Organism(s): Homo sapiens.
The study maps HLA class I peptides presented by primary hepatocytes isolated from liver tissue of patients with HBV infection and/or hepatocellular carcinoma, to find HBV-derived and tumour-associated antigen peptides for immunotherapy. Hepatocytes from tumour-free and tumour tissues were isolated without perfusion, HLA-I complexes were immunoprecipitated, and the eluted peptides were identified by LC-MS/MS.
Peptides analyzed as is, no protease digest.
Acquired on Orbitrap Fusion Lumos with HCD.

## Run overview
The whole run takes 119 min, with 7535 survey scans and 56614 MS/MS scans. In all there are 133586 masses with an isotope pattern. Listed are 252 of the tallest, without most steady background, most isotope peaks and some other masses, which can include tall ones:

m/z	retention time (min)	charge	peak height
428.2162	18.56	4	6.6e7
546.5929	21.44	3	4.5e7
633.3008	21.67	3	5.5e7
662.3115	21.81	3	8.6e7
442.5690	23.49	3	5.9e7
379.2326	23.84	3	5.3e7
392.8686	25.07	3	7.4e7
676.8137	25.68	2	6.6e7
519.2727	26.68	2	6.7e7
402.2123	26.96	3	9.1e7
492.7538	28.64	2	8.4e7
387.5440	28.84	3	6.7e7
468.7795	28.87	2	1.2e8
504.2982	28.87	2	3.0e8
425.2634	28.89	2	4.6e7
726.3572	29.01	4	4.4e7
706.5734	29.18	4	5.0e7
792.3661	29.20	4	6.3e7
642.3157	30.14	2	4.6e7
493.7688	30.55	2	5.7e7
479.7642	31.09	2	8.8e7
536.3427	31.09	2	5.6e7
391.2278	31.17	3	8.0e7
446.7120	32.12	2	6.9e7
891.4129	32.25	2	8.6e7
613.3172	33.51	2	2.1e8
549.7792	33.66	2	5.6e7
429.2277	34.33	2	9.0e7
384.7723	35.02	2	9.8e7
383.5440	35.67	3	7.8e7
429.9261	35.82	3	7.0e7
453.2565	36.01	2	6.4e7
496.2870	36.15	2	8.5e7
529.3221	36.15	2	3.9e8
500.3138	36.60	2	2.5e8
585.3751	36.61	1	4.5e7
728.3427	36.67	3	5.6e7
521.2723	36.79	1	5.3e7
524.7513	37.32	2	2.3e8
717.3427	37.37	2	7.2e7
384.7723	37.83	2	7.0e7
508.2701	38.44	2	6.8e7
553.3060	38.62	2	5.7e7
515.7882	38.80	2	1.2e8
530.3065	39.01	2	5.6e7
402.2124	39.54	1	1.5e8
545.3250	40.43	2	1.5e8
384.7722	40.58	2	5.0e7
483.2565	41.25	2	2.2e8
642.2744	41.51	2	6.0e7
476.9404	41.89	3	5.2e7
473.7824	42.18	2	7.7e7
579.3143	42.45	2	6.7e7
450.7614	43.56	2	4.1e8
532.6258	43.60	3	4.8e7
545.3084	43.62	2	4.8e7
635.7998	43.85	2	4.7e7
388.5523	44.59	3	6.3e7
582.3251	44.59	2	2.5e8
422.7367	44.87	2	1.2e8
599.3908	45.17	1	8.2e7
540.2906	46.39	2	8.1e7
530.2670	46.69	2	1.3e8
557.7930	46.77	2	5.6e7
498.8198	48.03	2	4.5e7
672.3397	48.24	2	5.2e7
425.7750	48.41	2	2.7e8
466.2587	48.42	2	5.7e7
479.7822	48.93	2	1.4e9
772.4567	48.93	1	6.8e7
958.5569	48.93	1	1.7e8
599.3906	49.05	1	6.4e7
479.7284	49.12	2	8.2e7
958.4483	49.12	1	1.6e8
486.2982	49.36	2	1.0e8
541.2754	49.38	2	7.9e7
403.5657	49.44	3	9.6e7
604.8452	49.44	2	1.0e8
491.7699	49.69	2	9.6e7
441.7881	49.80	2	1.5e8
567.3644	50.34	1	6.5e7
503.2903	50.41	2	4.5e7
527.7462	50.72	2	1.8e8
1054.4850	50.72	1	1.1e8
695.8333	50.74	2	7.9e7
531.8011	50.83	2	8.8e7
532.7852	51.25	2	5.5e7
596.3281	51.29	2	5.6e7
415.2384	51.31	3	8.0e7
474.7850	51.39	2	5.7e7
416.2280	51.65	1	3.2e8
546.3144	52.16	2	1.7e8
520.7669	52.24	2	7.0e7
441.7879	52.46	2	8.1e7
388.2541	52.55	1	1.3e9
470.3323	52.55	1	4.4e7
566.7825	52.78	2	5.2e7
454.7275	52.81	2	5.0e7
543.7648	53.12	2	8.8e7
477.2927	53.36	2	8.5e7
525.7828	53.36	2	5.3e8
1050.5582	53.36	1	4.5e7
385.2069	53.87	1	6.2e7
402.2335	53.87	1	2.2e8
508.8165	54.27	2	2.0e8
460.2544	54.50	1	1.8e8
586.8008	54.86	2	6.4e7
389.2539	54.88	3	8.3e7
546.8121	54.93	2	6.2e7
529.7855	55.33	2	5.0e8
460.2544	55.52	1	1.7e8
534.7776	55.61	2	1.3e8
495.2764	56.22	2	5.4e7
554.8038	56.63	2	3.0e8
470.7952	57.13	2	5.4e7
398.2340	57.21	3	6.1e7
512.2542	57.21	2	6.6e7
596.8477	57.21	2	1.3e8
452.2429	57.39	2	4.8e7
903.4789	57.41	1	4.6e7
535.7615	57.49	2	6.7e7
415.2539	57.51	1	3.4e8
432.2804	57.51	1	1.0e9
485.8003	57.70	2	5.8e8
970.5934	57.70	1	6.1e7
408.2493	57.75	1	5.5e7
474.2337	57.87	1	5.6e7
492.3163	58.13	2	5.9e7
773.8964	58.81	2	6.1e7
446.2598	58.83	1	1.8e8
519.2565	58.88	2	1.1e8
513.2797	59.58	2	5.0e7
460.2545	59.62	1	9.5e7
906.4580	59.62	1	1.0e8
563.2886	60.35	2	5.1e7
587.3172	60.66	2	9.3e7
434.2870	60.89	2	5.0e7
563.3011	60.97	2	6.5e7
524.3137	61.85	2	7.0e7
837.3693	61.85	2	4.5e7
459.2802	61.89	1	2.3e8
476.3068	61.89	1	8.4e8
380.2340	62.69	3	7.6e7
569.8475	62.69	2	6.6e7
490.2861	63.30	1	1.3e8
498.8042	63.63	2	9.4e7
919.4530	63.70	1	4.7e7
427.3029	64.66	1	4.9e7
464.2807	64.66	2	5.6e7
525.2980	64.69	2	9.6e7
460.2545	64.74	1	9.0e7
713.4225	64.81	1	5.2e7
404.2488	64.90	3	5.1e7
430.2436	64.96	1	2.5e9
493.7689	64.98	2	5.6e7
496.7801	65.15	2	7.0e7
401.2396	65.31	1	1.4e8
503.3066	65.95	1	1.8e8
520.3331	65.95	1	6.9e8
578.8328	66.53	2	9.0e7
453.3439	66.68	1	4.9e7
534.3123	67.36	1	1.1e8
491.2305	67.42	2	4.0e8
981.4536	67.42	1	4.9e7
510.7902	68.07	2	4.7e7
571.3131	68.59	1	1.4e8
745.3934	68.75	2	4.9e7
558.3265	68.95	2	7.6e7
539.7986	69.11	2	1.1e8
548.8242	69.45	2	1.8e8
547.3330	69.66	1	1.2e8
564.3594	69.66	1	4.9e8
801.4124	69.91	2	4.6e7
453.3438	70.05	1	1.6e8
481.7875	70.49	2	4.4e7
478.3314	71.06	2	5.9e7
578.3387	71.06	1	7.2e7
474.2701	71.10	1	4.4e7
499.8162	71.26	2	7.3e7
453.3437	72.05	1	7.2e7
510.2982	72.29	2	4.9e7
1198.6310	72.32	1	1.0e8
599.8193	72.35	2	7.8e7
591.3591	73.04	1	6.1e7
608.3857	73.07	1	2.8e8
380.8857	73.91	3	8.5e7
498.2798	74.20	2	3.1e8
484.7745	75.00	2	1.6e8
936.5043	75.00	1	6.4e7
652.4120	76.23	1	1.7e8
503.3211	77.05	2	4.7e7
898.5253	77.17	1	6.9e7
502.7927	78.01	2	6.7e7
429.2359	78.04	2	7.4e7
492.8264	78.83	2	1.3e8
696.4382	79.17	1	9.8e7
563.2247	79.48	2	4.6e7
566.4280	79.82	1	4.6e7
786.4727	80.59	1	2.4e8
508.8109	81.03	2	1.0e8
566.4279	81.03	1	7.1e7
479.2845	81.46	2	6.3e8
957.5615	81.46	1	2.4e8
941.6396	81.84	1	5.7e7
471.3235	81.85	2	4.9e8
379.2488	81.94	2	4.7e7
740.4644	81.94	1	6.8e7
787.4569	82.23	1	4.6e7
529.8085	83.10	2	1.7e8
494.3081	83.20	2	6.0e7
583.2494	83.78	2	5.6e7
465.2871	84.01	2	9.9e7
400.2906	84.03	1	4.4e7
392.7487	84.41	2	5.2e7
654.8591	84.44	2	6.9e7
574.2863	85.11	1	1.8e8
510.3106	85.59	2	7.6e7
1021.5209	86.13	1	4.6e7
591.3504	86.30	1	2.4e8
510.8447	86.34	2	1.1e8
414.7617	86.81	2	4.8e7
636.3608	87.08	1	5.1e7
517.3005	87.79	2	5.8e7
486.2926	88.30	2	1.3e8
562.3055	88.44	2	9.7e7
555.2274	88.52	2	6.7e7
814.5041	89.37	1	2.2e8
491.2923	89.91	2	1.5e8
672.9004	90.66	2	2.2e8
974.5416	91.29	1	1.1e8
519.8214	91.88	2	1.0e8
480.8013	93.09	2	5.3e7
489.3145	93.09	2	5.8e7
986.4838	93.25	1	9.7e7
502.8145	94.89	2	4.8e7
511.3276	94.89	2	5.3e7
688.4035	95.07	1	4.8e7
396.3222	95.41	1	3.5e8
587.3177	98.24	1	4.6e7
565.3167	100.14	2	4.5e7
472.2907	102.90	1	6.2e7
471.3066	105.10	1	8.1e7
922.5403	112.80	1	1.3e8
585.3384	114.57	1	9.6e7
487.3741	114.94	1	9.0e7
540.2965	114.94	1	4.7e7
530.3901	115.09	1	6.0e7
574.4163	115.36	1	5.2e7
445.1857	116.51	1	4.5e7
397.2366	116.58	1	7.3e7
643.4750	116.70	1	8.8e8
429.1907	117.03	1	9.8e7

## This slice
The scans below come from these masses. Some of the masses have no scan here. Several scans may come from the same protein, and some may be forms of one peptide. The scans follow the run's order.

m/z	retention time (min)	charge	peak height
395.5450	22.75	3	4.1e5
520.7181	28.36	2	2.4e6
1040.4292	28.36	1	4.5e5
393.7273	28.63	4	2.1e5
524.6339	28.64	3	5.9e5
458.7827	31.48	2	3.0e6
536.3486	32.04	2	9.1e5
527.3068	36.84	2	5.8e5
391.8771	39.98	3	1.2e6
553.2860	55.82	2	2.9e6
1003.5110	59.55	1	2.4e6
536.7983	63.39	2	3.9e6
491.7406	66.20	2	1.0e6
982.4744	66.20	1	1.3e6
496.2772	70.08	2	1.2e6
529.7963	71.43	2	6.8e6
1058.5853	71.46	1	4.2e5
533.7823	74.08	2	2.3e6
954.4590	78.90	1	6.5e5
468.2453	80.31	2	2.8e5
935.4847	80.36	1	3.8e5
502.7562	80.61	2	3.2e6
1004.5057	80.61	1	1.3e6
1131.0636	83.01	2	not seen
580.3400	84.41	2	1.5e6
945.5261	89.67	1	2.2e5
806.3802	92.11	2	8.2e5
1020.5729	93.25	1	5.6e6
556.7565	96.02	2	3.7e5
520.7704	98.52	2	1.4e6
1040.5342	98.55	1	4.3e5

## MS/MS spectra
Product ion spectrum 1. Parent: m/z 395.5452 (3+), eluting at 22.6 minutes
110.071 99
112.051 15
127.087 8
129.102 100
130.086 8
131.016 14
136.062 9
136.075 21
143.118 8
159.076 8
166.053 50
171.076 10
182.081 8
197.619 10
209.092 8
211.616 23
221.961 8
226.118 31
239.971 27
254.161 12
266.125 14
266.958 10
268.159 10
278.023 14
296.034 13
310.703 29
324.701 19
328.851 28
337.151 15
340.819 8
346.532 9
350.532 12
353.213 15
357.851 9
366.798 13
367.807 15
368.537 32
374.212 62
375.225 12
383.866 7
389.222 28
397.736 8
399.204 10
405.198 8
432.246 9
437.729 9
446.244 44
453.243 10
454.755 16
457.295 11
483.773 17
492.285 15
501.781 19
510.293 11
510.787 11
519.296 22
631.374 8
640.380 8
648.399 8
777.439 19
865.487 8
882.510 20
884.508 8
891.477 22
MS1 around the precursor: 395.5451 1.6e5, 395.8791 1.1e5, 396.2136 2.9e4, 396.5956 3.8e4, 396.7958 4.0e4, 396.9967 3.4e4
Interpreted peaks: 110.071 -> imm(H), 166.053 -> y1, 211.616 -> b3++, 266.125 -> b2, 268.159 -> b4++, 324.701 -> b5++, 374.212 -> prec-CH4SO+++, 389.222 -> b6++, 405.198 -> b3-NH3, 437.729 -> b7-NH3++, 446.244 -> b7++, 501.781 -> b8-NH3++, 510.293 -> b8++, 631.374 -> b5-NH3, 648.399 -> b5, 777.439 -> b6, 891.477 -> b7
Peptide call: HQRLLENKM(ox)
Match confidence: 99%
Protein: Large subunit GTPase 1 homolog (LSG1, Q9H089)

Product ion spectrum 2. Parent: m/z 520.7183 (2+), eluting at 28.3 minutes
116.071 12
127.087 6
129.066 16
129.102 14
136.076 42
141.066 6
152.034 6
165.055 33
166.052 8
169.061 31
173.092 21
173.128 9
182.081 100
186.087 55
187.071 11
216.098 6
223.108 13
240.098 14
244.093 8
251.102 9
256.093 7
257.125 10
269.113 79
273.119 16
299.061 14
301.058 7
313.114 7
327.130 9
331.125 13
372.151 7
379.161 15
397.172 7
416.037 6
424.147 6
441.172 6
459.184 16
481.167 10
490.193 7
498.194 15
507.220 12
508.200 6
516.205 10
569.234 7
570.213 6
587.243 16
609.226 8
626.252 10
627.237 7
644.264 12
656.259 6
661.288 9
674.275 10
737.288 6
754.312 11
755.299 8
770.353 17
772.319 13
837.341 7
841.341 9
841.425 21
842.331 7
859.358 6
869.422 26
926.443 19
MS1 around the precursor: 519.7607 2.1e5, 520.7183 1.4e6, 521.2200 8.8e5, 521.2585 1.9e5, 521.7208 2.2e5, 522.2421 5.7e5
Interpreted peaks: 136.076 -> imm(Y), 169.061 -> b2-NH3, 182.081 -> y1, 186.087 -> b2, 187.071 -> int. GE, 216.098 -> int. QS, 244.093 -> int. GGE, 251.102 -> y2-H2O, 256.093 -> b3-NH3, 257.125 -> int. QQ, 269.113 -> y2, 273.119 -> b3, 313.114 -> b4-NH3, 331.125 -> int. SGGE, 372.151 -> int. GGEQ, 379.161 -> y3-H2O, 397.172 -> y3, 498.194 -> b6-H2O, 507.220 -> y4-H2O, 508.200 -> y4-NH3, 516.205 -> b6, 626.252 -> b7-H2O, 627.237 -> b7-NH3, 644.264 -> b7, 754.312 -> b8-H2O, 755.299 -> b8-NH3, 772.319 -> b8, 837.341 -> y8-H2O, 841.341 -> b9-H2O, 842.331 -> b9-NH3, 859.358 -> b9
Peptide call: GQSGGEQQSY
Match confidence: 98%
Protein: TATA-binding protein-associated factor 2N (TAF15, Q92804)

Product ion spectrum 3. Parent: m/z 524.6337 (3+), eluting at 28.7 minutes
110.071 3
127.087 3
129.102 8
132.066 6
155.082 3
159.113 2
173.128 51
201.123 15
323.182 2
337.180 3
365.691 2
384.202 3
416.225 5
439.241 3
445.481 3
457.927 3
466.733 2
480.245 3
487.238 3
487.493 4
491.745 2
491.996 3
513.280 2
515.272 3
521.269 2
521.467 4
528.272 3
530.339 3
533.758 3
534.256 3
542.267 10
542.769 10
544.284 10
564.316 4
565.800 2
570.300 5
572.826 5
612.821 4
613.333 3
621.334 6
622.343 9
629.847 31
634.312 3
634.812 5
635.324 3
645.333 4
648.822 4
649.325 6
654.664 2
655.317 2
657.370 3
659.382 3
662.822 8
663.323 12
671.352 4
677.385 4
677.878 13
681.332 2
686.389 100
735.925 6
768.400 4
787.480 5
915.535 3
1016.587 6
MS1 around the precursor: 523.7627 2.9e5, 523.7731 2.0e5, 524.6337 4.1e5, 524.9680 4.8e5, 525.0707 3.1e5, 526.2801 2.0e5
Interpreted peaks: 129.102 -> y1-H2O, 173.128 -> a2, 201.123 -> b2, 457.927 -> y11+++, 513.280 -> int. ENLR, 530.339 -> y4, 564.316 -> y9-NH3++, 572.826 -> y9++, 621.334 -> y10-NH3++, 629.847 -> y10++, 659.382 -> y5, 677.385 -> y11-H2O++, 677.878 -> y11-NH3++, 686.389 -> y11++, 735.925 -> y12++, 787.480 -> y6, 915.535 -> y7, 1016.587 -> y8
Peptide call: TVINQTQKENLRK
Match confidence: 99%
Protein: Large ribosomal subunit protein uL29 (RPL35, P42766)

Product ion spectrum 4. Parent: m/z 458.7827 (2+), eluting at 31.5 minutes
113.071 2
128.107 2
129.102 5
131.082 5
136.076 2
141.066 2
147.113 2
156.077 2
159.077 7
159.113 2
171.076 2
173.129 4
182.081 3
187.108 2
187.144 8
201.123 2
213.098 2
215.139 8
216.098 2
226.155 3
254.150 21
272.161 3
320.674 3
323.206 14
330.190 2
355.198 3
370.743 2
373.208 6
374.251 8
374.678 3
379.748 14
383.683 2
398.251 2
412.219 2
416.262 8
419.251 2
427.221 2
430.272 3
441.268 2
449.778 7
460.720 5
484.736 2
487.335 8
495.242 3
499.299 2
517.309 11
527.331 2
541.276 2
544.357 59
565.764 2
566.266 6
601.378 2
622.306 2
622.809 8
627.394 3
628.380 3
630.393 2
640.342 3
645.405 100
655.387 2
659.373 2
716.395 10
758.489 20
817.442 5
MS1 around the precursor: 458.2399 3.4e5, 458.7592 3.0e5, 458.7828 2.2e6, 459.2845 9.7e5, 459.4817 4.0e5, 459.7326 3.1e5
Interpreted peaks: 129.102 -> y1-H2O, 131.082 -> a2, 141.066 -> b2-H2O, 147.113 -> y1, 159.077 -> b2, 187.144 -> int. TI-CO, 215.139 -> int. TI, 254.150 -> b3-H2O, 272.161 -> b3, 323.206 -> y6++, 355.198 -> b4-H2O, 370.743 -> y7-H2O++, 373.208 -> b4, 374.251 -> y3, 379.748 -> y7++, 398.251 -> int. GIAR, 412.219 -> b5-H2O, 430.272 -> y8++, 449.778 -> prec-H2O++, 487.335 -> y4, 527.331 -> y5-NH3, 544.357 -> y5, 627.394 -> y6-H2O, 628.380 -> y6-NH3, 645.405 -> y6, 758.489 -> y7
Peptide call: GTITGIARK
Match confidence: 99%
Protein: Cystathionine beta-synthase (CBS, P35520)

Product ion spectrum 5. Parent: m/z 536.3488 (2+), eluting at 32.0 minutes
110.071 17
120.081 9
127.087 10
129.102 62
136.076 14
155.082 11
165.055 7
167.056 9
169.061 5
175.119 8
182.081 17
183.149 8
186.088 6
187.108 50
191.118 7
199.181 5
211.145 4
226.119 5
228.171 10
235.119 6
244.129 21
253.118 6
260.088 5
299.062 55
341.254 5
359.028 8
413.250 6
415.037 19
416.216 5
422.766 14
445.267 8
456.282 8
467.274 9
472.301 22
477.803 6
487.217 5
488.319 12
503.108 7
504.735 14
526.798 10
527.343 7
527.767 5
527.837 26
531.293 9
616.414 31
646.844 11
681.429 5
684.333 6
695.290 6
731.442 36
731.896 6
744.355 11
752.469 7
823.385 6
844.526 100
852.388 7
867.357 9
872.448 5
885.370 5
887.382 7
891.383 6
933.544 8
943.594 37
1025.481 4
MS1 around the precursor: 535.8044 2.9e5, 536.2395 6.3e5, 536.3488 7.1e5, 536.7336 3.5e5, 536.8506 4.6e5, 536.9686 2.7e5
Interpreted peaks: 175.119 -> y1, 211.145 -> b2-NH3, 228.171 -> b2, 341.254 -> b3, 422.766 -> y7++, 456.282 -> b4, 472.301 -> y8++, 488.319 -> y4, 527.343 -> prec-H2O++, 527.837 -> prec-NH3++, 616.414 -> y5, 731.442 -> y6, 844.526 -> y7, 943.594 -> y8
Peptide call: KVIDKTLVR
Match confidence: 99%
Protein: 2-Hydroxyacid oxidase 1 (HAO1, Q9UJM8)

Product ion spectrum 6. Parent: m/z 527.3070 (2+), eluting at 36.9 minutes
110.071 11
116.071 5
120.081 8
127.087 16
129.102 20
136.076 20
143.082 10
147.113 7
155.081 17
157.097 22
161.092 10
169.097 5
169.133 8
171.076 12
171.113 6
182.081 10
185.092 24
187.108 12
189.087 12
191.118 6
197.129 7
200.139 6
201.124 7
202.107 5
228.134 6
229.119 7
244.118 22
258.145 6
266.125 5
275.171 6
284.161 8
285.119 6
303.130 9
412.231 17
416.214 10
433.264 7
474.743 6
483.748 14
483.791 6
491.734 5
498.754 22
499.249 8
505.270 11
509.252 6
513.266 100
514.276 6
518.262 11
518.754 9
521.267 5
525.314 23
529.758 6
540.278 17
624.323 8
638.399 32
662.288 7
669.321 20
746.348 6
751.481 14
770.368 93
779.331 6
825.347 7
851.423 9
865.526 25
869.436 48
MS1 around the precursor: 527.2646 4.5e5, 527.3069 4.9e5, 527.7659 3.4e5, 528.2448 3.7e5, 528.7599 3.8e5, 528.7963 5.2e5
Interpreted peaks: 110.071 -> imm(H), 129.102 -> y1-H2O, 147.113 -> y1, 161.092 -> a2, 171.076 -> b2-H2O, 189.087 -> b2, 258.145 -> y2-NH3, 275.171 -> y2, 285.119 -> b3-H2O, 303.130 -> b3, 412.231 -> y3, 416.214 -> b4, 433.264 -> y7++, 483.791 -> y8++, 525.314 -> y4, 638.399 -> y5, 751.481 -> y6, 865.526 -> y7
Peptide call: STNLIIHQK
Match confidence: 99%
Protein: Zinc finger protein 79 (ZNF79, Q15937)

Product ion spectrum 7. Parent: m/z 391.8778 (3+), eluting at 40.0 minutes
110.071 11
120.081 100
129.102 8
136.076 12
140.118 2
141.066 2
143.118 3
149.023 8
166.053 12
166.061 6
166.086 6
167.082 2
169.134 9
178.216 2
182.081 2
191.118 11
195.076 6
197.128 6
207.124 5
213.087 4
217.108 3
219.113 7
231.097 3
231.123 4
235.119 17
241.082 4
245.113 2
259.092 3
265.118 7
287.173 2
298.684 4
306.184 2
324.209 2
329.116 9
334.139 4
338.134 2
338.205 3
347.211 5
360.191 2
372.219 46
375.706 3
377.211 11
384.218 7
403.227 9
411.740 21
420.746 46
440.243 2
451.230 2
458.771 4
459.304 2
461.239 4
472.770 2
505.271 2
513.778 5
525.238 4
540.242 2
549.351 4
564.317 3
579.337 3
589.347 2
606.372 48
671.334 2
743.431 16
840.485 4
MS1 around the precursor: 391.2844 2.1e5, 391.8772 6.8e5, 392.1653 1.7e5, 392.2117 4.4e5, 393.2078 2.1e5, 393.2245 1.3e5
Interpreted peaks: 110.071 -> imm(H), 120.081 -> imm(F), 166.086 -> y1, 191.118 -> a2, 207.124 -> int. PH-CO, 213.087 -> int. DP, 219.113 -> b2, 235.119 -> int. PH, 334.139 -> b3, 372.219 -> y6++, 420.746 -> y7++, 513.778 -> y9++, 549.351 -> y4, 589.347 -> y5-NH3, 606.372 -> y5, 743.431 -> y6, 840.485 -> y7
Peptide call: FADPHGKRVF
Match confidence: 99%
Protein: CLIP-associating protein 2 (CLASP2, O75122)

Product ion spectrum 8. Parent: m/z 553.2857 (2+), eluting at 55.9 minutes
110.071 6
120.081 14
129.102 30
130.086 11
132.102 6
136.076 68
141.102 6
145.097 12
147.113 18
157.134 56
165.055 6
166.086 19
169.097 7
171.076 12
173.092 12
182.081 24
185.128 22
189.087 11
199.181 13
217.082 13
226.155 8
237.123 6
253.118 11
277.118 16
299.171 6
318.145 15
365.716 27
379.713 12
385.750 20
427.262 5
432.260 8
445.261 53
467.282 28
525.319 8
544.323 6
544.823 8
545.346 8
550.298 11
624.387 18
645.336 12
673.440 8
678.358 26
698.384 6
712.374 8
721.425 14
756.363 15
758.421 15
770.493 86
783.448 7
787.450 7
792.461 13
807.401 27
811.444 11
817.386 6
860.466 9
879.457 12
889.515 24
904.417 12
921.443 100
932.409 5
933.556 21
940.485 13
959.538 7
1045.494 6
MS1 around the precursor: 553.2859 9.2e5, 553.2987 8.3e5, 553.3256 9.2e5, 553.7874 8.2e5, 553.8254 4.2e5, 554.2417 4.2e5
Interpreted peaks: 120.081 -> imm(F), 157.134 -> a2, 166.086 -> y1, 185.128 -> b2, 277.118 -> y2-H2O, 299.171 -> b3, 550.298 -> y4, 678.358 -> y5, 712.374 -> b6, 783.448 -> a7, 807.401 -> y6, 811.444 -> b7, 904.417 -> y7-NH3, 921.443 -> y7, 940.485 -> b8
Peptide call: ALNEQRVEF
Match confidence: 99%
Protein: Nuclear mitotic apparatus protein 1 (NUMA1, Q14980)
Probably co-isolated: ATYPKIWVK (2+), giving 147.113 -> y1, 173.092 -> b2, 432.260 -> y3, 545.346 -> y4, 673.440 -> y5, 770.493 -> y6, 860.466 -> b7, 933.556 -> y7, 959.538 -> b8

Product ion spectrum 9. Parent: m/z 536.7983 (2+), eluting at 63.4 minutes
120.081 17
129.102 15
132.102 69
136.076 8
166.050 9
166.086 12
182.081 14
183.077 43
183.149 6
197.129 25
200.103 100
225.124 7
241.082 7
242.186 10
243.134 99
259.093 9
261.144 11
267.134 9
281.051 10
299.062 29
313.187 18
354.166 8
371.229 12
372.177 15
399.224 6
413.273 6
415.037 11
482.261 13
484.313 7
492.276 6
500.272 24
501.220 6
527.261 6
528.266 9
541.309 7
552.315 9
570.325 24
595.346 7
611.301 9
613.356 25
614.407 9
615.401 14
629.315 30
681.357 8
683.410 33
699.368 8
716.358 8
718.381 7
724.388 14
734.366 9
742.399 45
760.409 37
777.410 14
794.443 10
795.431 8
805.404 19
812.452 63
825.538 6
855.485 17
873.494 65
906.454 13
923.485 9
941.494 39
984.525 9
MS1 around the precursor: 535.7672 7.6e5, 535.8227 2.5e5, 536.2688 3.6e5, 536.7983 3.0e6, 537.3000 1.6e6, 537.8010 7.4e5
Interpreted peaks: 132.102 -> y1, 183.077 -> b2-NH3, 200.103 -> b2, 241.082 -> int. EE-H2O, 242.186 -> int. IK, 243.134 -> y2-H2O, 259.093 -> int. EE, 261.144 -> y2, 313.187 -> b3, 371.229 -> int. IKE, 372.177 -> y3-H2O, 484.313 -> int. IKEL, 492.276 -> y8-H2O++, 500.272 -> int. KELE, 501.220 -> int. ELEE, 552.315 -> b5-H2O, 570.325 -> b5, 683.410 -> b6, 742.399 -> y6-H2O, 760.409 -> y6, 794.443 -> b7-H2O, 795.431 -> b7-NH3, 812.452 -> b7, 855.485 -> y7-H2O, 873.494 -> y7, 923.485 -> b8-H2O, 941.494 -> b8, 984.525 -> y8-NH3
Peptide call: AQIKELEEL
Match confidence: 99%
Protein: Nuclear mitotic apparatus protein 1 (NUMA1, Q14980)

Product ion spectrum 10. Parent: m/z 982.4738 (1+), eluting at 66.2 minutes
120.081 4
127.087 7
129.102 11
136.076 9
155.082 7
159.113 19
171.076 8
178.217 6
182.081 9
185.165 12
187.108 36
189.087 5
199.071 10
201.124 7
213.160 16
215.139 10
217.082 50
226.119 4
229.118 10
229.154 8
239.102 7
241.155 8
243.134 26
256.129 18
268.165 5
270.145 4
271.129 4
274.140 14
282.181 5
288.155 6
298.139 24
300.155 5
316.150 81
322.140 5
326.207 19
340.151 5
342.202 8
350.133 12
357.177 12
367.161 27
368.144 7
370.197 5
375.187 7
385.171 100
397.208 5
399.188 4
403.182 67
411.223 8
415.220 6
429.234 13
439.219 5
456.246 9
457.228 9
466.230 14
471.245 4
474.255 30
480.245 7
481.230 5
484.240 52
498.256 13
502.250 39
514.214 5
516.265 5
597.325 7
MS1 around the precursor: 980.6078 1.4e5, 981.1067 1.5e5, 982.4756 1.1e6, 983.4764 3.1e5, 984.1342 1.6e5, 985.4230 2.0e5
Interpreted peaks: 136.076 -> imm(Y), 159.113 -> a2, 182.081 -> y1, 187.108 -> b2, 239.102 -> y2, 274.140 -> b3, 298.139 -> int. VSE-H2O, 300.155 -> int. IEG, 316.150 -> int. VSE, 342.202 -> int. EVI, 350.133 -> y3-H2O, 368.144 -> y3, 375.187 -> a4, 385.171 -> b4-H2O, 403.182 -> b4, 415.220 -> int. VSEV, 429.234 -> int. SEVI, 471.245 -> int. EVIE, 474.255 -> a5, 481.230 -> y4, 484.240 -> b5-H2O, 502.250 -> b5, 597.325 -> b6-H2O
Peptide call: SVSEVIEGY
Match confidence: 99%
Protein: T-complex protein 1 subunit theta (CCT8, P50990)

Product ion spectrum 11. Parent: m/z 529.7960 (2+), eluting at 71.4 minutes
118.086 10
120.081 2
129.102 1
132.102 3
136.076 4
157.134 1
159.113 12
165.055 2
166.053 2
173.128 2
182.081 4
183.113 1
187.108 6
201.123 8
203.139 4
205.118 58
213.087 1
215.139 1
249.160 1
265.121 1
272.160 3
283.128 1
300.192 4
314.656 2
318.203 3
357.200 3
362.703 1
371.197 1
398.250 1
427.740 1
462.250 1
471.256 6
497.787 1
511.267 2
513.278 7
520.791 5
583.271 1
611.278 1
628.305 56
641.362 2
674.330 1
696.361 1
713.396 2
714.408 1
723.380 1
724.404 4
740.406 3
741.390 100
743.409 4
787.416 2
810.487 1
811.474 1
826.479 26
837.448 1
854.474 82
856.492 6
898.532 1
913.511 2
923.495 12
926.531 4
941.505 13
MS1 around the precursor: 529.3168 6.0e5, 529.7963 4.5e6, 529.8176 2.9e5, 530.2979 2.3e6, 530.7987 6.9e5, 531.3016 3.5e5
Interpreted peaks: 118.086 -> y1, 173.128 -> int. LS-CO, 183.113 -> int. LS-H2O, 187.108 -> y2-H2O, 201.123 -> int. LS, 205.118 -> y2, 300.192 -> y3-H2O, 314.656 -> b5++, 318.203 -> y3, 371.197 -> b6++, 398.250 -> b3, 427.740 -> b7++, 462.250 -> b8-H2O++, 471.256 -> b8++, 513.278 -> b4, 520.791 -> prec-H2O++, 611.278 -> b5-NH3, 628.305 -> b5, 713.396 -> a6, 723.380 -> b6-H2O, 741.390 -> b6, 826.479 -> a7, 837.448 -> b7-NH3, 854.474 -> b7, 913.511 -> a8, 923.495 -> b8-H2O, 941.505 -> b8
Peptide call: RQIDDILSV
Match confidence: 99%
Protein: Aldo-keto reductase family 1 member A1 (AKR1A1, P14550)

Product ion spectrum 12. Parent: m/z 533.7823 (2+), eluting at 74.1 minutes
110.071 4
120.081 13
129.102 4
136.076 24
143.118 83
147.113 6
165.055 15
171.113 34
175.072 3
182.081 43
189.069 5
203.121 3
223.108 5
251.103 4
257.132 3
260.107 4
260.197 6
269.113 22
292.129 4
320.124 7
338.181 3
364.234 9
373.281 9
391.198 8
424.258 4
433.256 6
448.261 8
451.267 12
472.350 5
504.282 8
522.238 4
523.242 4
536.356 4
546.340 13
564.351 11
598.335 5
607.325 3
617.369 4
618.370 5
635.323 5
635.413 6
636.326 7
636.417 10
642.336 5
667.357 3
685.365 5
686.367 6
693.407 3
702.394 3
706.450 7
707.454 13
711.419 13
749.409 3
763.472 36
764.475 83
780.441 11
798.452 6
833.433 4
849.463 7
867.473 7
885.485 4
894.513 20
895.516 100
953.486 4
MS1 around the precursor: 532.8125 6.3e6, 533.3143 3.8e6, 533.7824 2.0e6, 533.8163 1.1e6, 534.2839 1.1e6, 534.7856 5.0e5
Interpreted peaks: 110.071 -> imm(H), 120.081 -> imm(F), 136.076 -> imm(Y), 182.081 -> y1, 251.103 -> y2-H2O, 269.113 -> y2, 338.181 -> int. LHS, 364.234 -> b3, 433.256 -> b4-H2O, 451.267 -> b4, 536.356 -> a5, 546.340 -> b5-H2O, 564.351 -> b5, 693.407 -> b6-H2O, 711.419 -> b6, 780.441 -> b7-H2O, 798.452 -> b7, 867.473 -> b8-H2O, 885.485 -> b8
Peptide call: ILHSIFSSY
Match confidence: 99%
Protein: Importin-5 (IPO5, O00410)
Probably co-isolated: AVMGAYVLLK (2+), giving 147.113 -> y1, 171.113 -> b2, 260.197 -> y2, 373.281 -> y3, 472.350 -> y4, 635.413 -> y5, 706.450 -> y6, 763.472 -> y7, 894.513 -> y8

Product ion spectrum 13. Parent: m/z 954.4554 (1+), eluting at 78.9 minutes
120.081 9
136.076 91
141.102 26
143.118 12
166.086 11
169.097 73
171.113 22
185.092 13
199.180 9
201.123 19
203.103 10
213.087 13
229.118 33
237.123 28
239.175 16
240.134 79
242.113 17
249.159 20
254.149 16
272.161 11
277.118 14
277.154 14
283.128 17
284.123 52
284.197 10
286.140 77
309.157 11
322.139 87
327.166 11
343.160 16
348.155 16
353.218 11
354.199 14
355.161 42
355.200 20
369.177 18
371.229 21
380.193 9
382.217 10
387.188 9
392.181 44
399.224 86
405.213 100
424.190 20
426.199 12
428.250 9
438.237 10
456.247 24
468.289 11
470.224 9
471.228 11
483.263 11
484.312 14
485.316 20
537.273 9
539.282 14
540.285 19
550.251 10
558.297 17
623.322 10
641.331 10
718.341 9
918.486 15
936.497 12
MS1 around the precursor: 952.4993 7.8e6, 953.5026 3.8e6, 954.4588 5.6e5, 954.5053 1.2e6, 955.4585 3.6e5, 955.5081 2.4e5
Interpreted peaks: 120.081 -> imm(F), 136.076 -> imm(Y), 166.086 -> y1, 237.123 -> y2, 240.134 -> int. PAA, 284.123 -> int. DPA, 322.139 -> b3, 355.161 -> int. DPAA, 392.181 -> int. YID, 405.213 -> y4, 550.251 -> b5, 718.341 -> b7
Peptide call: SAYIDPAAF
Match confidence: 98%
Protein: CCAAT/enhancer-binding protein alpha (CEBPA, P49715)

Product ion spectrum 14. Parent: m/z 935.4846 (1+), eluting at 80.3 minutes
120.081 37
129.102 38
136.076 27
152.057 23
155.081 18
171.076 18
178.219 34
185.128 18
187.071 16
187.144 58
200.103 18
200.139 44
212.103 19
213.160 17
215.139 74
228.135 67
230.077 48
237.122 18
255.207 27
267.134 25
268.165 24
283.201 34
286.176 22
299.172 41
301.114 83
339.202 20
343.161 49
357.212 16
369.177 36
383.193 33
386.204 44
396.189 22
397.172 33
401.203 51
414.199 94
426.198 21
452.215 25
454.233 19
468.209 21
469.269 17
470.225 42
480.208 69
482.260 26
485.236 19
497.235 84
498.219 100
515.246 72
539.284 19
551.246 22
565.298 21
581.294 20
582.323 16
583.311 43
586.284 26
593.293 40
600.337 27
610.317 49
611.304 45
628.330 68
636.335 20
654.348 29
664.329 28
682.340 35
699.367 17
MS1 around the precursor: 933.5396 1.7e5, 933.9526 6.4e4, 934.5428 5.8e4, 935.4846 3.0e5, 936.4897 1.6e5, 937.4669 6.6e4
Interpreted peaks: 120.081 -> imm(F), 187.144 -> a2, 215.139 -> b2, 237.122 -> y2, 286.176 -> b3, 299.172 -> int. NIA, 301.114 -> int. ADN, 343.161 -> int. DNI, 383.193 -> b4-H2O, 401.203 -> b4, 414.199 -> int. LADN, 497.235 -> b5-H2O, 498.219 -> b5-NH3, 515.246 -> b5, 600.337 -> a6, 610.317 -> b6-H2O, 611.304 -> b6-NH3, 628.330 -> b6, 682.340 -> b7-NH3, 699.367 -> b7
Peptide call: TLADNIAAF
Match confidence: 99%
Protein: 2-Hydroxyacid oxidase 1 (HAO1, Q9UJM8)

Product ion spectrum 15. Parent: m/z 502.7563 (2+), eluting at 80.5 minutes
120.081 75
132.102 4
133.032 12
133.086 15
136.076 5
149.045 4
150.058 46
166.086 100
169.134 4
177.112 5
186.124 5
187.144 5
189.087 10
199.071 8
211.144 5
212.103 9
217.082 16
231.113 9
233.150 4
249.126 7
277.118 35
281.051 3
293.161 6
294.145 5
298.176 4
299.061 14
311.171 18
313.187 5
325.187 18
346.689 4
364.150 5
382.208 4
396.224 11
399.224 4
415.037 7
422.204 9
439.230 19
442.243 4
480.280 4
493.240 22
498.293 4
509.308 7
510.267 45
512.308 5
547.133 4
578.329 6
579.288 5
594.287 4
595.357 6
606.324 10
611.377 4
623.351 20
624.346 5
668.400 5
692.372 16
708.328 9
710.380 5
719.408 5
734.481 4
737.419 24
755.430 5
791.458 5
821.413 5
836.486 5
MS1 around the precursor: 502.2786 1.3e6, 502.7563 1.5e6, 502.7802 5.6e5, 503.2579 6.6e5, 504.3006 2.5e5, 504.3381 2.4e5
Interpreted peaks: 120.081 -> imm(F), 166.086 -> y1, 189.087 -> int. SE-CO, 199.071 -> int. SE-H2O, 212.103 -> b2, 217.082 -> int. SE, 277.118 -> y2-H2O, 293.161 -> b3-H2O, 294.145 -> b3-NH3, 311.171 -> b3, 313.187 -> int. QAL, 325.187 -> int. PVQ, 364.150 -> y3-H2O, 396.224 -> int. PVQA, 422.204 -> b4-NH3, 439.230 -> b4, 493.240 -> b5-NH3, 509.308 -> int. PVQAL, 510.267 -> b5, 595.357 -> a6, 606.324 -> b6-NH3, 623.351 -> b6, 692.372 -> b7-H2O, 710.380 -> b7, 821.413 -> b8-H2O
Peptide call: NPVQALSEF
Match confidence: 99%
Protein: Catenin alpha-1 (CTNNA1, P35221)

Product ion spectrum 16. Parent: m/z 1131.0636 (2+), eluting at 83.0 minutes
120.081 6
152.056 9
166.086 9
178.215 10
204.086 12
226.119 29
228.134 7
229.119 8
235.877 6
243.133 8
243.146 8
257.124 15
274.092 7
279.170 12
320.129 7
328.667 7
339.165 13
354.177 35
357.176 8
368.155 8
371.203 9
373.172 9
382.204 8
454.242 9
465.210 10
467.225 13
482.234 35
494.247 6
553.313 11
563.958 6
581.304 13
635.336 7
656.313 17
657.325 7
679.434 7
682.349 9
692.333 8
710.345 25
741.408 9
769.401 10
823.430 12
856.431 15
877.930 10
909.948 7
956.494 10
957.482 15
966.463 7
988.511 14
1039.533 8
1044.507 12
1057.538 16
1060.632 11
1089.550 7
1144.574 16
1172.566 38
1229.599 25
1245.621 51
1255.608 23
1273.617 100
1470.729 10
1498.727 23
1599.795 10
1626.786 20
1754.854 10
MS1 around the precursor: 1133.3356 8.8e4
Interpreted peaks: 120.081 -> imm(F), 166.086 -> y1, 279.170 -> y2, 339.165 -> int. QVE-H2O, 354.177 -> int. PQQ, 357.176 -> int. QVE, 482.234 -> int. PQQQ, 581.304 -> int. PQQQV, 635.336 -> y5, 656.313 -> b5, 710.345 -> int. PQQQVE, 741.408 -> a6, 769.401 -> b6, 856.431 -> b7, 877.930 -> b15++, 957.482 -> b8, 988.511 -> y8, 1039.533 -> b18-H2O++, 1044.507 -> b9, 1089.550 -> y9, 1144.574 -> a10, 1172.566 -> b10, 1245.621 -> a11, 1255.608 -> b11-H2O, 1273.617 -> b11, 1470.729 -> a13, 1498.727 -> b13, 1626.786 -> b14, 1754.854 -> b15
Peptide call: SEPWRLSTSQTPQQQVELF
Match confidence: 99%
Protein: Carnitine O-palmitoyltransferase 1, liver isoform (CPT1A, P50416)

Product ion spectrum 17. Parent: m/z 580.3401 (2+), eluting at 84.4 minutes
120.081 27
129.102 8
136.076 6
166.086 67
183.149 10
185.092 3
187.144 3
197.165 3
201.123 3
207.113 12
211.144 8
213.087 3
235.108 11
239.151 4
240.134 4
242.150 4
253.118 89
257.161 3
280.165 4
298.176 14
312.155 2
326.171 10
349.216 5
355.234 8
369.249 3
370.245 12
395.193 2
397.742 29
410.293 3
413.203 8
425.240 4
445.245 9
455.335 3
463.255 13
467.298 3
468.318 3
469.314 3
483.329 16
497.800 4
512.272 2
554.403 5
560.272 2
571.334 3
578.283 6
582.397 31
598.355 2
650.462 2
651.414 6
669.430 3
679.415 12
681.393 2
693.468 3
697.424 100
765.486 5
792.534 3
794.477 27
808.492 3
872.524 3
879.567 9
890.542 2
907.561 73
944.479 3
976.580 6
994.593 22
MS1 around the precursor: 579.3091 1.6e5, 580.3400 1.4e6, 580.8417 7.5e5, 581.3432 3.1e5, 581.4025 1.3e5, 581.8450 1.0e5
Interpreted peaks: 120.081 -> imm(F), 166.086 -> y1, 183.149 -> int. PL-CO, 185.092 -> int. DP-CO, 201.123 -> int. LS, 211.144 -> int. PL, 213.087 -> int. DP, 235.108 -> y2-H2O, 239.151 -> b2-H2O, 240.134 -> b2-NH3, 242.150 -> int. QI, 253.118 -> y2, 257.161 -> b2, 280.165 -> int. PLS-H2O, 298.176 -> int. PLS, 312.155 -> int. VDP, 326.171 -> int. DPL, 349.216 -> b6++, 355.234 -> int. QII, 370.245 -> b3, 397.742 -> b7++, 413.203 -> int. DPLS, 425.240 -> int. IVDP, 445.245 -> y4-H2O, 455.335 -> a4, 463.255 -> y4, 483.329 -> b4, 497.800 -> b9++, 554.403 -> a5, 560.272 -> y5-H2O, 571.334 -> prec-H2O++, 578.283 -> y5, 582.397 -> b5, 669.430 -> a6, 679.415 -> b6-H2O, 697.424 -> b6, 794.477 -> b7, 879.567 -> a8, 890.542 -> b8-NH3, 907.561 -> b8, 976.580 -> b9-H2O, 994.593 -> b9
Peptide call: KQIIVDPLSF
Match confidence: 99%
Protein: Catenin alpha-1 (CTNNA1, P35221)

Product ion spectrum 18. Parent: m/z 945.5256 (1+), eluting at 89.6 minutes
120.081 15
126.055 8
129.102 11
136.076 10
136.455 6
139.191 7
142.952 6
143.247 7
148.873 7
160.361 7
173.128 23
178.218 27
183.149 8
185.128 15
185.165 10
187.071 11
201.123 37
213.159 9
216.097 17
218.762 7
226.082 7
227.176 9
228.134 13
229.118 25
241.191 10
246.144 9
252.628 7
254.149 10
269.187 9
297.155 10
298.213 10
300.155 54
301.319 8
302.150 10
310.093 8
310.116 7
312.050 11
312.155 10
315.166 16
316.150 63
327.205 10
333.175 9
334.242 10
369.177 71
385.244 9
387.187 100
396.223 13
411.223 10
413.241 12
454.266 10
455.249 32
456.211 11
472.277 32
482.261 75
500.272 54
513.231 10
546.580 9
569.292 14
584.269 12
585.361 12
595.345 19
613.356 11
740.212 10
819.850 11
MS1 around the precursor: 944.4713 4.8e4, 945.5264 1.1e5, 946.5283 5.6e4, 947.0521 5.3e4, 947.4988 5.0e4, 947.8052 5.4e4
Interpreted peaks: 173.128 -> a2, 185.128 -> int. AL, 187.071 -> int. DA, 201.123 -> b2, 216.097 -> int. SQ, 227.176 -> int. LL, 228.134 -> y2-H2O, 229.118 -> int. LD, 246.144 -> y2, 298.213 -> int. ALL, 300.155 -> int. LDA, 315.166 -> y3-H2O, 316.150 -> b3, 333.175 -> y3, 369.177 -> b4-H2O, 385.244 -> int. ALLS, 387.187 -> b4, 413.241 -> int. LDAL, 472.277 -> a5, 482.261 -> b5-H2O, 500.272 -> b5, 585.361 -> a6, 595.345 -> b6-H2O, 613.356 -> b6
Peptide call: SLDALLSQV
Match confidence: 99%
Protein: Mediator of RNA polymerase II transcription subunit 8 (MED8, Q96G25)

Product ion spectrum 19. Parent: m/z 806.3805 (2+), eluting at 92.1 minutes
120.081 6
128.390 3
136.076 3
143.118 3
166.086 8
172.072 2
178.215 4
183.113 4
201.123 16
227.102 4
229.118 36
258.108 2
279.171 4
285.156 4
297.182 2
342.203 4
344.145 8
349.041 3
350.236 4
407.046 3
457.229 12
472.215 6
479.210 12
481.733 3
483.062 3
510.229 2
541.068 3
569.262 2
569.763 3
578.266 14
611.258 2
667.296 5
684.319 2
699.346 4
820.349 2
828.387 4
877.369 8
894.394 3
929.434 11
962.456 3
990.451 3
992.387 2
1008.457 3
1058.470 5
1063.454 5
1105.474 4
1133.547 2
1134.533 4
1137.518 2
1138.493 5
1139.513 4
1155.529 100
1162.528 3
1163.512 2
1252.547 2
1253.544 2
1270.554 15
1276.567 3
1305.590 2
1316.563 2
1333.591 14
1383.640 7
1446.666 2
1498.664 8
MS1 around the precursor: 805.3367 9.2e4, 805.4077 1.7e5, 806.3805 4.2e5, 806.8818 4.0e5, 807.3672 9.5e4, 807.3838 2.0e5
Interpreted peaks: 120.081 -> imm(F), 166.086 -> y1, 201.123 -> a2, 229.118 -> b2, 279.171 -> y2, 342.203 -> b3, 344.145 -> int. DLD, 457.229 -> b4, 569.262 -> y9-H2O++, 569.763 -> y9-NH3++, 578.266 -> y9++, 667.296 -> b11++, 1137.518 -> y9-H2O, 1138.493 -> y9-NH3, 1155.529 -> y9, 1252.547 -> y10-H2O, 1253.544 -> y10-NH3, 1270.554 -> y10, 1305.590 -> a11, 1316.563 -> b11-NH3, 1333.591 -> b11, 1383.640 -> y11, 1446.666 -> b12, 1498.664 -> y12
Peptide call: IDLDM(ox)FKDHCVLF
Match confidence: 95%
Protein: Prolyl endopeptidase-like (PREPL, Q4J6C6)

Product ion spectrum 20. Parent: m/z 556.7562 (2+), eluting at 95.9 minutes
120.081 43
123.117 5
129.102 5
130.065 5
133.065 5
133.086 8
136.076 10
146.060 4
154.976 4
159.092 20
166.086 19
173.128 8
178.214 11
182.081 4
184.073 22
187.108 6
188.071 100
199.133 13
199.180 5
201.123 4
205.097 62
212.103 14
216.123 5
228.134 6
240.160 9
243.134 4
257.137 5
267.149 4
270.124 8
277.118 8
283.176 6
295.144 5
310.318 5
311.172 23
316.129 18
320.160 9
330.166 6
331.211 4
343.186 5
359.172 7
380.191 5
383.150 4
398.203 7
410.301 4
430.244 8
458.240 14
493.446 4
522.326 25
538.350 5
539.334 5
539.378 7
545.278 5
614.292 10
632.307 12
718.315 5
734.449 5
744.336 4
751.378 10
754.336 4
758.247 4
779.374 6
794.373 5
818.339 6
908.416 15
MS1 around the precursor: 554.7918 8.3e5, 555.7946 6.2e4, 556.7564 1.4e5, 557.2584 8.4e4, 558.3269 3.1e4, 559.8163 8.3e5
Interpreted peaks: 120.081 -> imm(F), 159.092 -> imm(W), 205.097 -> y1, 311.172 -> int. PNV, 316.129 -> y2-H2O, 359.172 -> b3, 398.203 -> int. PNVS, 430.244 -> a4, 458.240 -> b4, 545.278 -> b5, 614.292 -> b6-H2O, 632.307 -> b6, 751.378 -> a7, 754.336 -> y6, 779.374 -> b7, 908.416 -> b8
Peptide call: FPNVSSFEW
Match confidence: 98%
Protein: Prolyl endopeptidase-like (PREPL, Q4J6C6)

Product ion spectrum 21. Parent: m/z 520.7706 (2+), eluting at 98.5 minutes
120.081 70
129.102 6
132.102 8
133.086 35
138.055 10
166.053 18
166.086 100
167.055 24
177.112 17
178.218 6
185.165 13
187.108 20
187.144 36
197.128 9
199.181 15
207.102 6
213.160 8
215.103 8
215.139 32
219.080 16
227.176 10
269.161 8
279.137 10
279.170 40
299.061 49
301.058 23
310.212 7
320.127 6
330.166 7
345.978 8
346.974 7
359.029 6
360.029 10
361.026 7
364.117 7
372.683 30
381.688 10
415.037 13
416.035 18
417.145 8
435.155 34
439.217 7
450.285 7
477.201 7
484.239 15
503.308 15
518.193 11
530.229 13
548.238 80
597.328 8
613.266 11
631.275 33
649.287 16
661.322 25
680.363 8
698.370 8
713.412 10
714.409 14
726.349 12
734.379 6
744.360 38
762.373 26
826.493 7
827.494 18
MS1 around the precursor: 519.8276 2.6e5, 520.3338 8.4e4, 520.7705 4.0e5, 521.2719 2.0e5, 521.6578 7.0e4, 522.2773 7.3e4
Interpreted peaks: 120.081 -> imm(F), 166.086 -> y1, 219.080 -> b2, 279.170 -> y2, 320.127 -> b3, 330.166 -> int. TDI, 364.117 -> int. M(ox)TD, 417.145 -> b4-H2O, 435.155 -> b4, 477.201 -> int. M(ox)TDI, 484.239 -> b5-CH4SO, 530.229 -> b5-H2O, 548.238 -> b5, 597.328 -> b6-CH4SO, 661.322 -> b6, 698.370 -> b7-CH4SO, 734.379 -> a7, 744.360 -> b7-H2O, 762.373 -> b7
Peptide call: AM(ox)TDIITLF
Match confidence: 99%
Protein: Carnitine O-palmitoyltransferase 1, liver isoform (CPT1A, P50416)

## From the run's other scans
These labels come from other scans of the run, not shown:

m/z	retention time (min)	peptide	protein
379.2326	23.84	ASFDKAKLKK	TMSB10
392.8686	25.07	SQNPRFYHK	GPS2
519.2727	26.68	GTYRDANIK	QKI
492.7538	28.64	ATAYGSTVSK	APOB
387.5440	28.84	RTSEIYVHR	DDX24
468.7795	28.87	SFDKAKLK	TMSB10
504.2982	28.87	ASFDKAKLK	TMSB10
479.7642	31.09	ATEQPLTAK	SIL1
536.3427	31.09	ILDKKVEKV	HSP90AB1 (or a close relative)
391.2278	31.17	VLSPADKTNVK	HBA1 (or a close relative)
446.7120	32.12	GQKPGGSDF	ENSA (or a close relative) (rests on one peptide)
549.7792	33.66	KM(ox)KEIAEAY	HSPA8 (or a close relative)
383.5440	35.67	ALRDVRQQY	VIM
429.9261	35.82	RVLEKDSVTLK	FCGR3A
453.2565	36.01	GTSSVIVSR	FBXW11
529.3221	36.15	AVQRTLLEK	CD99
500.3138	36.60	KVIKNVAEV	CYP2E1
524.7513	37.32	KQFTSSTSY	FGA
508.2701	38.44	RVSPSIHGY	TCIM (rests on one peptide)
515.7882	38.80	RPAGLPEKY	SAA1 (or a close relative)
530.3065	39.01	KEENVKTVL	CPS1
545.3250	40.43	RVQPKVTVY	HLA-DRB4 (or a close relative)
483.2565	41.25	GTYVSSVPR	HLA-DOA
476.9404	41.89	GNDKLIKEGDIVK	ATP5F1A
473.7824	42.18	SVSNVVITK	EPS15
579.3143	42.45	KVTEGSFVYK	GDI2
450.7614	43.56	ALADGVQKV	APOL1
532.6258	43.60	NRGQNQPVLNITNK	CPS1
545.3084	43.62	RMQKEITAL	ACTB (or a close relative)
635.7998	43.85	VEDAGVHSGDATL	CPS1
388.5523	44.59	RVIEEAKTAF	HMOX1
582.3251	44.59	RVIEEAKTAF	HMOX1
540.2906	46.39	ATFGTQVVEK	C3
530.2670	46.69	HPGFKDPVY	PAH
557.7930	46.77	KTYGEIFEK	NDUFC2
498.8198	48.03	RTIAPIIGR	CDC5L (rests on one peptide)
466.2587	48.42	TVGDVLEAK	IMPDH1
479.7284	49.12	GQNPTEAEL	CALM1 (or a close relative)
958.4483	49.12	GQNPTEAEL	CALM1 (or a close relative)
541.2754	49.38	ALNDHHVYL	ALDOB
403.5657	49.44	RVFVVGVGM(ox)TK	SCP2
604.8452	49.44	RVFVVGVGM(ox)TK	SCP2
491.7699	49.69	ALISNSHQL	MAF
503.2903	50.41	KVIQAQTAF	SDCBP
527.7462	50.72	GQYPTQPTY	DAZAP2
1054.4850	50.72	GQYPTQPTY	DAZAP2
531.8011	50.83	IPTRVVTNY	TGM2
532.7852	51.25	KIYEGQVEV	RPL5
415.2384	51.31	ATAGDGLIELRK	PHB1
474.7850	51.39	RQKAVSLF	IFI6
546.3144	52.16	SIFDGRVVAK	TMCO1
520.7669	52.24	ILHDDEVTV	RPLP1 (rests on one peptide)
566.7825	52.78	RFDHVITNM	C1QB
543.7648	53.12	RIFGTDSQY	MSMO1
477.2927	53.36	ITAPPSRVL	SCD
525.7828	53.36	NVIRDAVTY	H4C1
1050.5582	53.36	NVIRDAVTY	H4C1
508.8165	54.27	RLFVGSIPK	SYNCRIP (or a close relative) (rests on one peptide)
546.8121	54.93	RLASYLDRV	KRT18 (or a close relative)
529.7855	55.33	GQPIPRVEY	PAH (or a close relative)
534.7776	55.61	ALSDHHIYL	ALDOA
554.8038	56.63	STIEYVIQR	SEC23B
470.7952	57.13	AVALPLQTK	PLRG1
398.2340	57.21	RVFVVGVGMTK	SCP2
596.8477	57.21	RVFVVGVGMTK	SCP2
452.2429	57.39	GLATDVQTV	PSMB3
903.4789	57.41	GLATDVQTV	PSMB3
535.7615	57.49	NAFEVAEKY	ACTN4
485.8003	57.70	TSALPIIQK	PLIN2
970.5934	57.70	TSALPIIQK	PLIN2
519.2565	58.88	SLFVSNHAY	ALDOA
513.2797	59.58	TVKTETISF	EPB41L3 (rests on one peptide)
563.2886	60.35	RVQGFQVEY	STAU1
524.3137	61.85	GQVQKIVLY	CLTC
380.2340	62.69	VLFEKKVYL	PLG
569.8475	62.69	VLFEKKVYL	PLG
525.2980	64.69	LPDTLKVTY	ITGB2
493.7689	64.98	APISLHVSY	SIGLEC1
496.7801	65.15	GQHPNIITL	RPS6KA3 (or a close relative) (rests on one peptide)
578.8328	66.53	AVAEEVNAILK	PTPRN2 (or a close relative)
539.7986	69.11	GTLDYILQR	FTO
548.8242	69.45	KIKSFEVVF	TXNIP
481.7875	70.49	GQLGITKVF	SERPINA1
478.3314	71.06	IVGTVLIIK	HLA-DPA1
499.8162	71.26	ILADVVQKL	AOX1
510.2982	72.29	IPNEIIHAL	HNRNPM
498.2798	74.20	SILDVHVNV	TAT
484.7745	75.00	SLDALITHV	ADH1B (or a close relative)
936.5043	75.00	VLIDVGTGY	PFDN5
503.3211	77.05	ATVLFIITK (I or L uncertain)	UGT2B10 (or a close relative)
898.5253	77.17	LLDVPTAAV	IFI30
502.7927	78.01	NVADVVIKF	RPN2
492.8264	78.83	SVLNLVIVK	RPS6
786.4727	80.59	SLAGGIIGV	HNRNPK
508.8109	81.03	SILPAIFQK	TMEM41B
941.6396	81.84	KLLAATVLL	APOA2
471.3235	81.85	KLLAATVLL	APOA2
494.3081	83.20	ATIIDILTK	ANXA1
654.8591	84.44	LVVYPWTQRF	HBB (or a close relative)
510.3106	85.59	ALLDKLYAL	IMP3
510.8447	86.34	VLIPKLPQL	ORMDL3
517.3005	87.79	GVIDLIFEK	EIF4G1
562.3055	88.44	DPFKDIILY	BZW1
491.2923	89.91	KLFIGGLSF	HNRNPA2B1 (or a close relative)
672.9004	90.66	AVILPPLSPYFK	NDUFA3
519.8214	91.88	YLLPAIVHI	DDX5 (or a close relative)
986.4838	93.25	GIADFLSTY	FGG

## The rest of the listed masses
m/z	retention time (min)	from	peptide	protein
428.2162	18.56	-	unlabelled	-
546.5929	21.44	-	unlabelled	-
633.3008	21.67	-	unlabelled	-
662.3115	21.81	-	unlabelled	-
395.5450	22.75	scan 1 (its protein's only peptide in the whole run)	HQRLLENKM(ox)	LSG1 (rests on one peptide)
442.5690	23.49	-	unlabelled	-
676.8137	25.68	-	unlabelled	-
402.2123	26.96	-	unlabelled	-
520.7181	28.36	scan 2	GQSGGEQQSY	TAF15
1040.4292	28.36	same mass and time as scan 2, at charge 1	GQSGGEQQSY	TAF15
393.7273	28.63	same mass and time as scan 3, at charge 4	TVINQTQKENLRK	RPL35
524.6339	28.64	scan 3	TVINQTQKENLRK	RPL35
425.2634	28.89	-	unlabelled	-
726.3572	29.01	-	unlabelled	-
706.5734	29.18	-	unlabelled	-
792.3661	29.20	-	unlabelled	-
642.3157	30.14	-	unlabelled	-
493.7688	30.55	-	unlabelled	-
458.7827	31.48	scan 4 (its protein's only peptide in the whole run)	GTITGIARK	CBS (rests on one peptide)
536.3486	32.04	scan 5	KVIDKTLVR	HAO1
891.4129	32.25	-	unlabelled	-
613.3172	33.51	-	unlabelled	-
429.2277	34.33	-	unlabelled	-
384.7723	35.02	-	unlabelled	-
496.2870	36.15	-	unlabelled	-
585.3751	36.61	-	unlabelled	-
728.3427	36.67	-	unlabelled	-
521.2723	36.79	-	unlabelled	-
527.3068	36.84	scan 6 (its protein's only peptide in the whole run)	STNLIIHQK	ZNF79 (rests on one peptide)
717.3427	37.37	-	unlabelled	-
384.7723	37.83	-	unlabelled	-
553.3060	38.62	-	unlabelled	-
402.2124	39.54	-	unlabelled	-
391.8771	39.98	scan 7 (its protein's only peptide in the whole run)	FADPHGKRVF	CLASP2 (rests on one peptide)
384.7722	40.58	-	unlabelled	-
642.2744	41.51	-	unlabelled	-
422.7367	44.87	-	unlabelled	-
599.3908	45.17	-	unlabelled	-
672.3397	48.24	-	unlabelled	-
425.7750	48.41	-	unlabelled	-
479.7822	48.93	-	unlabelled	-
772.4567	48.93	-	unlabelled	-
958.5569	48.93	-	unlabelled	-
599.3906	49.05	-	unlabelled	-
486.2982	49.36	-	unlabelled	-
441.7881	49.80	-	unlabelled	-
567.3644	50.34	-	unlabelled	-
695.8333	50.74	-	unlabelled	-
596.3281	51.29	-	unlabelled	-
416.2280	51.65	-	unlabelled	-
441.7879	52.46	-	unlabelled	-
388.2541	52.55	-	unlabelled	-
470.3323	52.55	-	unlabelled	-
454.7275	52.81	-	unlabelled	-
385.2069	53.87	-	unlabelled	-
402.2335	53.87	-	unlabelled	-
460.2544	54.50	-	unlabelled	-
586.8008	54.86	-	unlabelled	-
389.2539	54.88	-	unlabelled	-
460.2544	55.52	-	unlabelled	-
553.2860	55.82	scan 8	ALNEQRVEF	NUMA1
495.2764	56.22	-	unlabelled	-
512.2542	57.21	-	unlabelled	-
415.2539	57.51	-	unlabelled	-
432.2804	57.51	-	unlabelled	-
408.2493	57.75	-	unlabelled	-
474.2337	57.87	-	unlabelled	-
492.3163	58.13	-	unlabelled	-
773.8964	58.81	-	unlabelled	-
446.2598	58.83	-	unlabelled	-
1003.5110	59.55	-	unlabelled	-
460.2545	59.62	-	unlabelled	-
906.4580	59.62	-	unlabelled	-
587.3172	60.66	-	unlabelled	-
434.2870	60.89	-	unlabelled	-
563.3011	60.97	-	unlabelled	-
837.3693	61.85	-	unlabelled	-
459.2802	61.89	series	probably an ethoxylated polymer, in a series 44.026 Da apart in neutral mass	-
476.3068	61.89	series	probably an ethoxylated polymer, in a series 44.026 Da apart in neutral mass	-
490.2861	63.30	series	probably an ethoxylated polymer, in a series 44.026 Da apart in neutral mass	-
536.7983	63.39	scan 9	AQIKELEEL	NUMA1
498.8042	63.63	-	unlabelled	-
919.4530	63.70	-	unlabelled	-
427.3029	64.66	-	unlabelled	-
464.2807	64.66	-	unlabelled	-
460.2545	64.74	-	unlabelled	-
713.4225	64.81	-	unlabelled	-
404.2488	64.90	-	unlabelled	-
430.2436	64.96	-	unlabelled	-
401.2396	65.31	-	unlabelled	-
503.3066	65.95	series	probably an ethoxylated polymer, in a series 44.026 Da apart in neutral mass	-
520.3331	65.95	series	probably an ethoxylated polymer, in a series 44.026 Da apart in neutral mass	-
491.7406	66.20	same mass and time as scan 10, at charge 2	SVSEVIEGY	CCT8
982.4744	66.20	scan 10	SVSEVIEGY	CCT8
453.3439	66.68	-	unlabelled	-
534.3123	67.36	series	probably an ethoxylated polymer, in a series 44.026 Da apart in neutral mass	-
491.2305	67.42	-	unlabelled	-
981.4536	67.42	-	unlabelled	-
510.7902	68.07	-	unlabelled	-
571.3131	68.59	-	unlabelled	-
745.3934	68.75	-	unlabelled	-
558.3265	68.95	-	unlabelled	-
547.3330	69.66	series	probably an ethoxylated polymer, in a series 44.026 Da apart in neutral mass	-
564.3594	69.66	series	probably an ethoxylated polymer, in a series 44.026 Da apart in neutral mass	-
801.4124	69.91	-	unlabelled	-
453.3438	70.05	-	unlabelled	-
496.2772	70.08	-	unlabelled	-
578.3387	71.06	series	probably an ethoxylated polymer, in a series 44.026 Da apart in neutral mass	-
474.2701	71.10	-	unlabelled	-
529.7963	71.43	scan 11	RQIDDILSV	AKR1A1
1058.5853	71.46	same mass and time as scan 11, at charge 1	RQIDDILSV	AKR1A1
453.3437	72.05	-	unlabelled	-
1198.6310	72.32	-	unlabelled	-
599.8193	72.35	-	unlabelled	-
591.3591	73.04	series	probably an ethoxylated polymer, in a series 44.026 Da apart in neutral mass	-
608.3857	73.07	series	probably an ethoxylated polymer, in a series 44.026 Da apart in neutral mass	-
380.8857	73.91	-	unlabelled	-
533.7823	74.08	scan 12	ILHSIFSSY	IPO5
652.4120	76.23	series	probably an ethoxylated polymer, in a series 44.026 Da apart in neutral mass	-
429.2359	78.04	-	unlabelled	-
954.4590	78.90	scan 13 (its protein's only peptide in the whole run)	SAYIDPAAF	CEBPA (rests on one peptide)
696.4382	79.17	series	probably an ethoxylated polymer, in a series 44.026 Da apart in neutral mass	-
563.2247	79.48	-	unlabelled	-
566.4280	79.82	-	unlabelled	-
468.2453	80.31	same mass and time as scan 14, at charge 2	TLADNIAAF	HAO1
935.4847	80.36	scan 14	TLADNIAAF	HAO1
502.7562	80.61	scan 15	NPVQALSEF	CTNNA1
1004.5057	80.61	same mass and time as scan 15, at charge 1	NPVQALSEF	CTNNA1
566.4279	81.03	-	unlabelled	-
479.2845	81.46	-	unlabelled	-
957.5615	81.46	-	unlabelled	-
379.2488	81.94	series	probably an ethoxylated polymer, in a series 44.026 Da apart in neutral mass	-
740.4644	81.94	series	probably an ethoxylated polymer, in a series 44.026 Da apart in neutral mass	-
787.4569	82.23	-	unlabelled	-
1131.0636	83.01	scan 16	SEPWRLSTSQTPQQQVELF	CPT1A
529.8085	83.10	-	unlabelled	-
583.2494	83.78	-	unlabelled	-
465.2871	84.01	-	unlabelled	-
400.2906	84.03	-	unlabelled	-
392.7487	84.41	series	probably an ethoxylated polymer, in a series 44.026 Da apart in neutral mass	-
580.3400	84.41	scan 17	KQIIVDPLSF	CTNNA1
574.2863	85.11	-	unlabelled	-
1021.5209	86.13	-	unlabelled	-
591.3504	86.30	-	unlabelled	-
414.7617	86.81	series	probably an ethoxylated polymer, in a series 44.026 Da apart in neutral mass	-
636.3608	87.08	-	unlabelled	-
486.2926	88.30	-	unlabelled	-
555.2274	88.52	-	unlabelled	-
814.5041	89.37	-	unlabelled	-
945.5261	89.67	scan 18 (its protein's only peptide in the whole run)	SLDALLSQV	MED8 (rests on one peptide)
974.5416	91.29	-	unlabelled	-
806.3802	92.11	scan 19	IDLDM(ox)FKDHCVLF	PREPL
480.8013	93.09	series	probably an ethoxylated polymer, in a series 44.026 Da apart in neutral mass	-
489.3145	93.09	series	probably an ethoxylated polymer, in a series 44.026 Da apart in neutral mass	-
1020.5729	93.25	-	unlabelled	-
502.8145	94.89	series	probably an ethoxylated polymer, in a series 44.026 Da apart in neutral mass	-
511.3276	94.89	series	probably an ethoxylated polymer, in a series 44.026 Da apart in neutral mass	-
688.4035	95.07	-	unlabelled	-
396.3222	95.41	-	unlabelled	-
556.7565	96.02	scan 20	FPNVSSFEW	PREPL
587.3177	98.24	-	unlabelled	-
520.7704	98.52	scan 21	AM(ox)TDIITLF	CPT1A
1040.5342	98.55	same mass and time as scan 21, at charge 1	AM(ox)TDIITLF	CPT1A
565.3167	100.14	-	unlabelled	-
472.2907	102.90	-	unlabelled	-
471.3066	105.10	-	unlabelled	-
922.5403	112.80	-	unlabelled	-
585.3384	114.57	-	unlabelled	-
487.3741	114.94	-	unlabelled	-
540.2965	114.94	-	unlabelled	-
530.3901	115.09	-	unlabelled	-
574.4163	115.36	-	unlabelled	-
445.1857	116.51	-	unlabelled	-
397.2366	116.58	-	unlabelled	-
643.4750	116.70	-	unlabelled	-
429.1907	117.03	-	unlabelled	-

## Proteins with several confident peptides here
- Scans 5 and 14: 2 peptides of 2-Hydroxyacid oxidase 1 (HAO1, Q9UJM8). These scans cover residues 36-44 and 353-361 of its 370 residues.
- Scans 8 and 9: 2 peptides of Nuclear mitotic apparatus protein 1 (NUMA1, Q14980). These scans cover residues 1037-1045 and 1075-1083 of its 2115 residues.
- Scans 15 and 17: 2 peptides of Catenin alpha-1 (CTNNA1, P35221). These scans cover residues 287-296 and 892-900 of its 906 residues.
- Scans 16 and 21: 2 peptides of Carnitine O-palmitoyltransferase 1, liver isoform (CPT1A, P50416). These scans cover residues 679-697 and 757-765 of its 773 residues.
- Scans 19 and 20: 2 peptides of Prolyl endopeptidase-like (PREPL, Q4J6C6). These scans cover residues 199-207 and 350-362 of its 727 residues.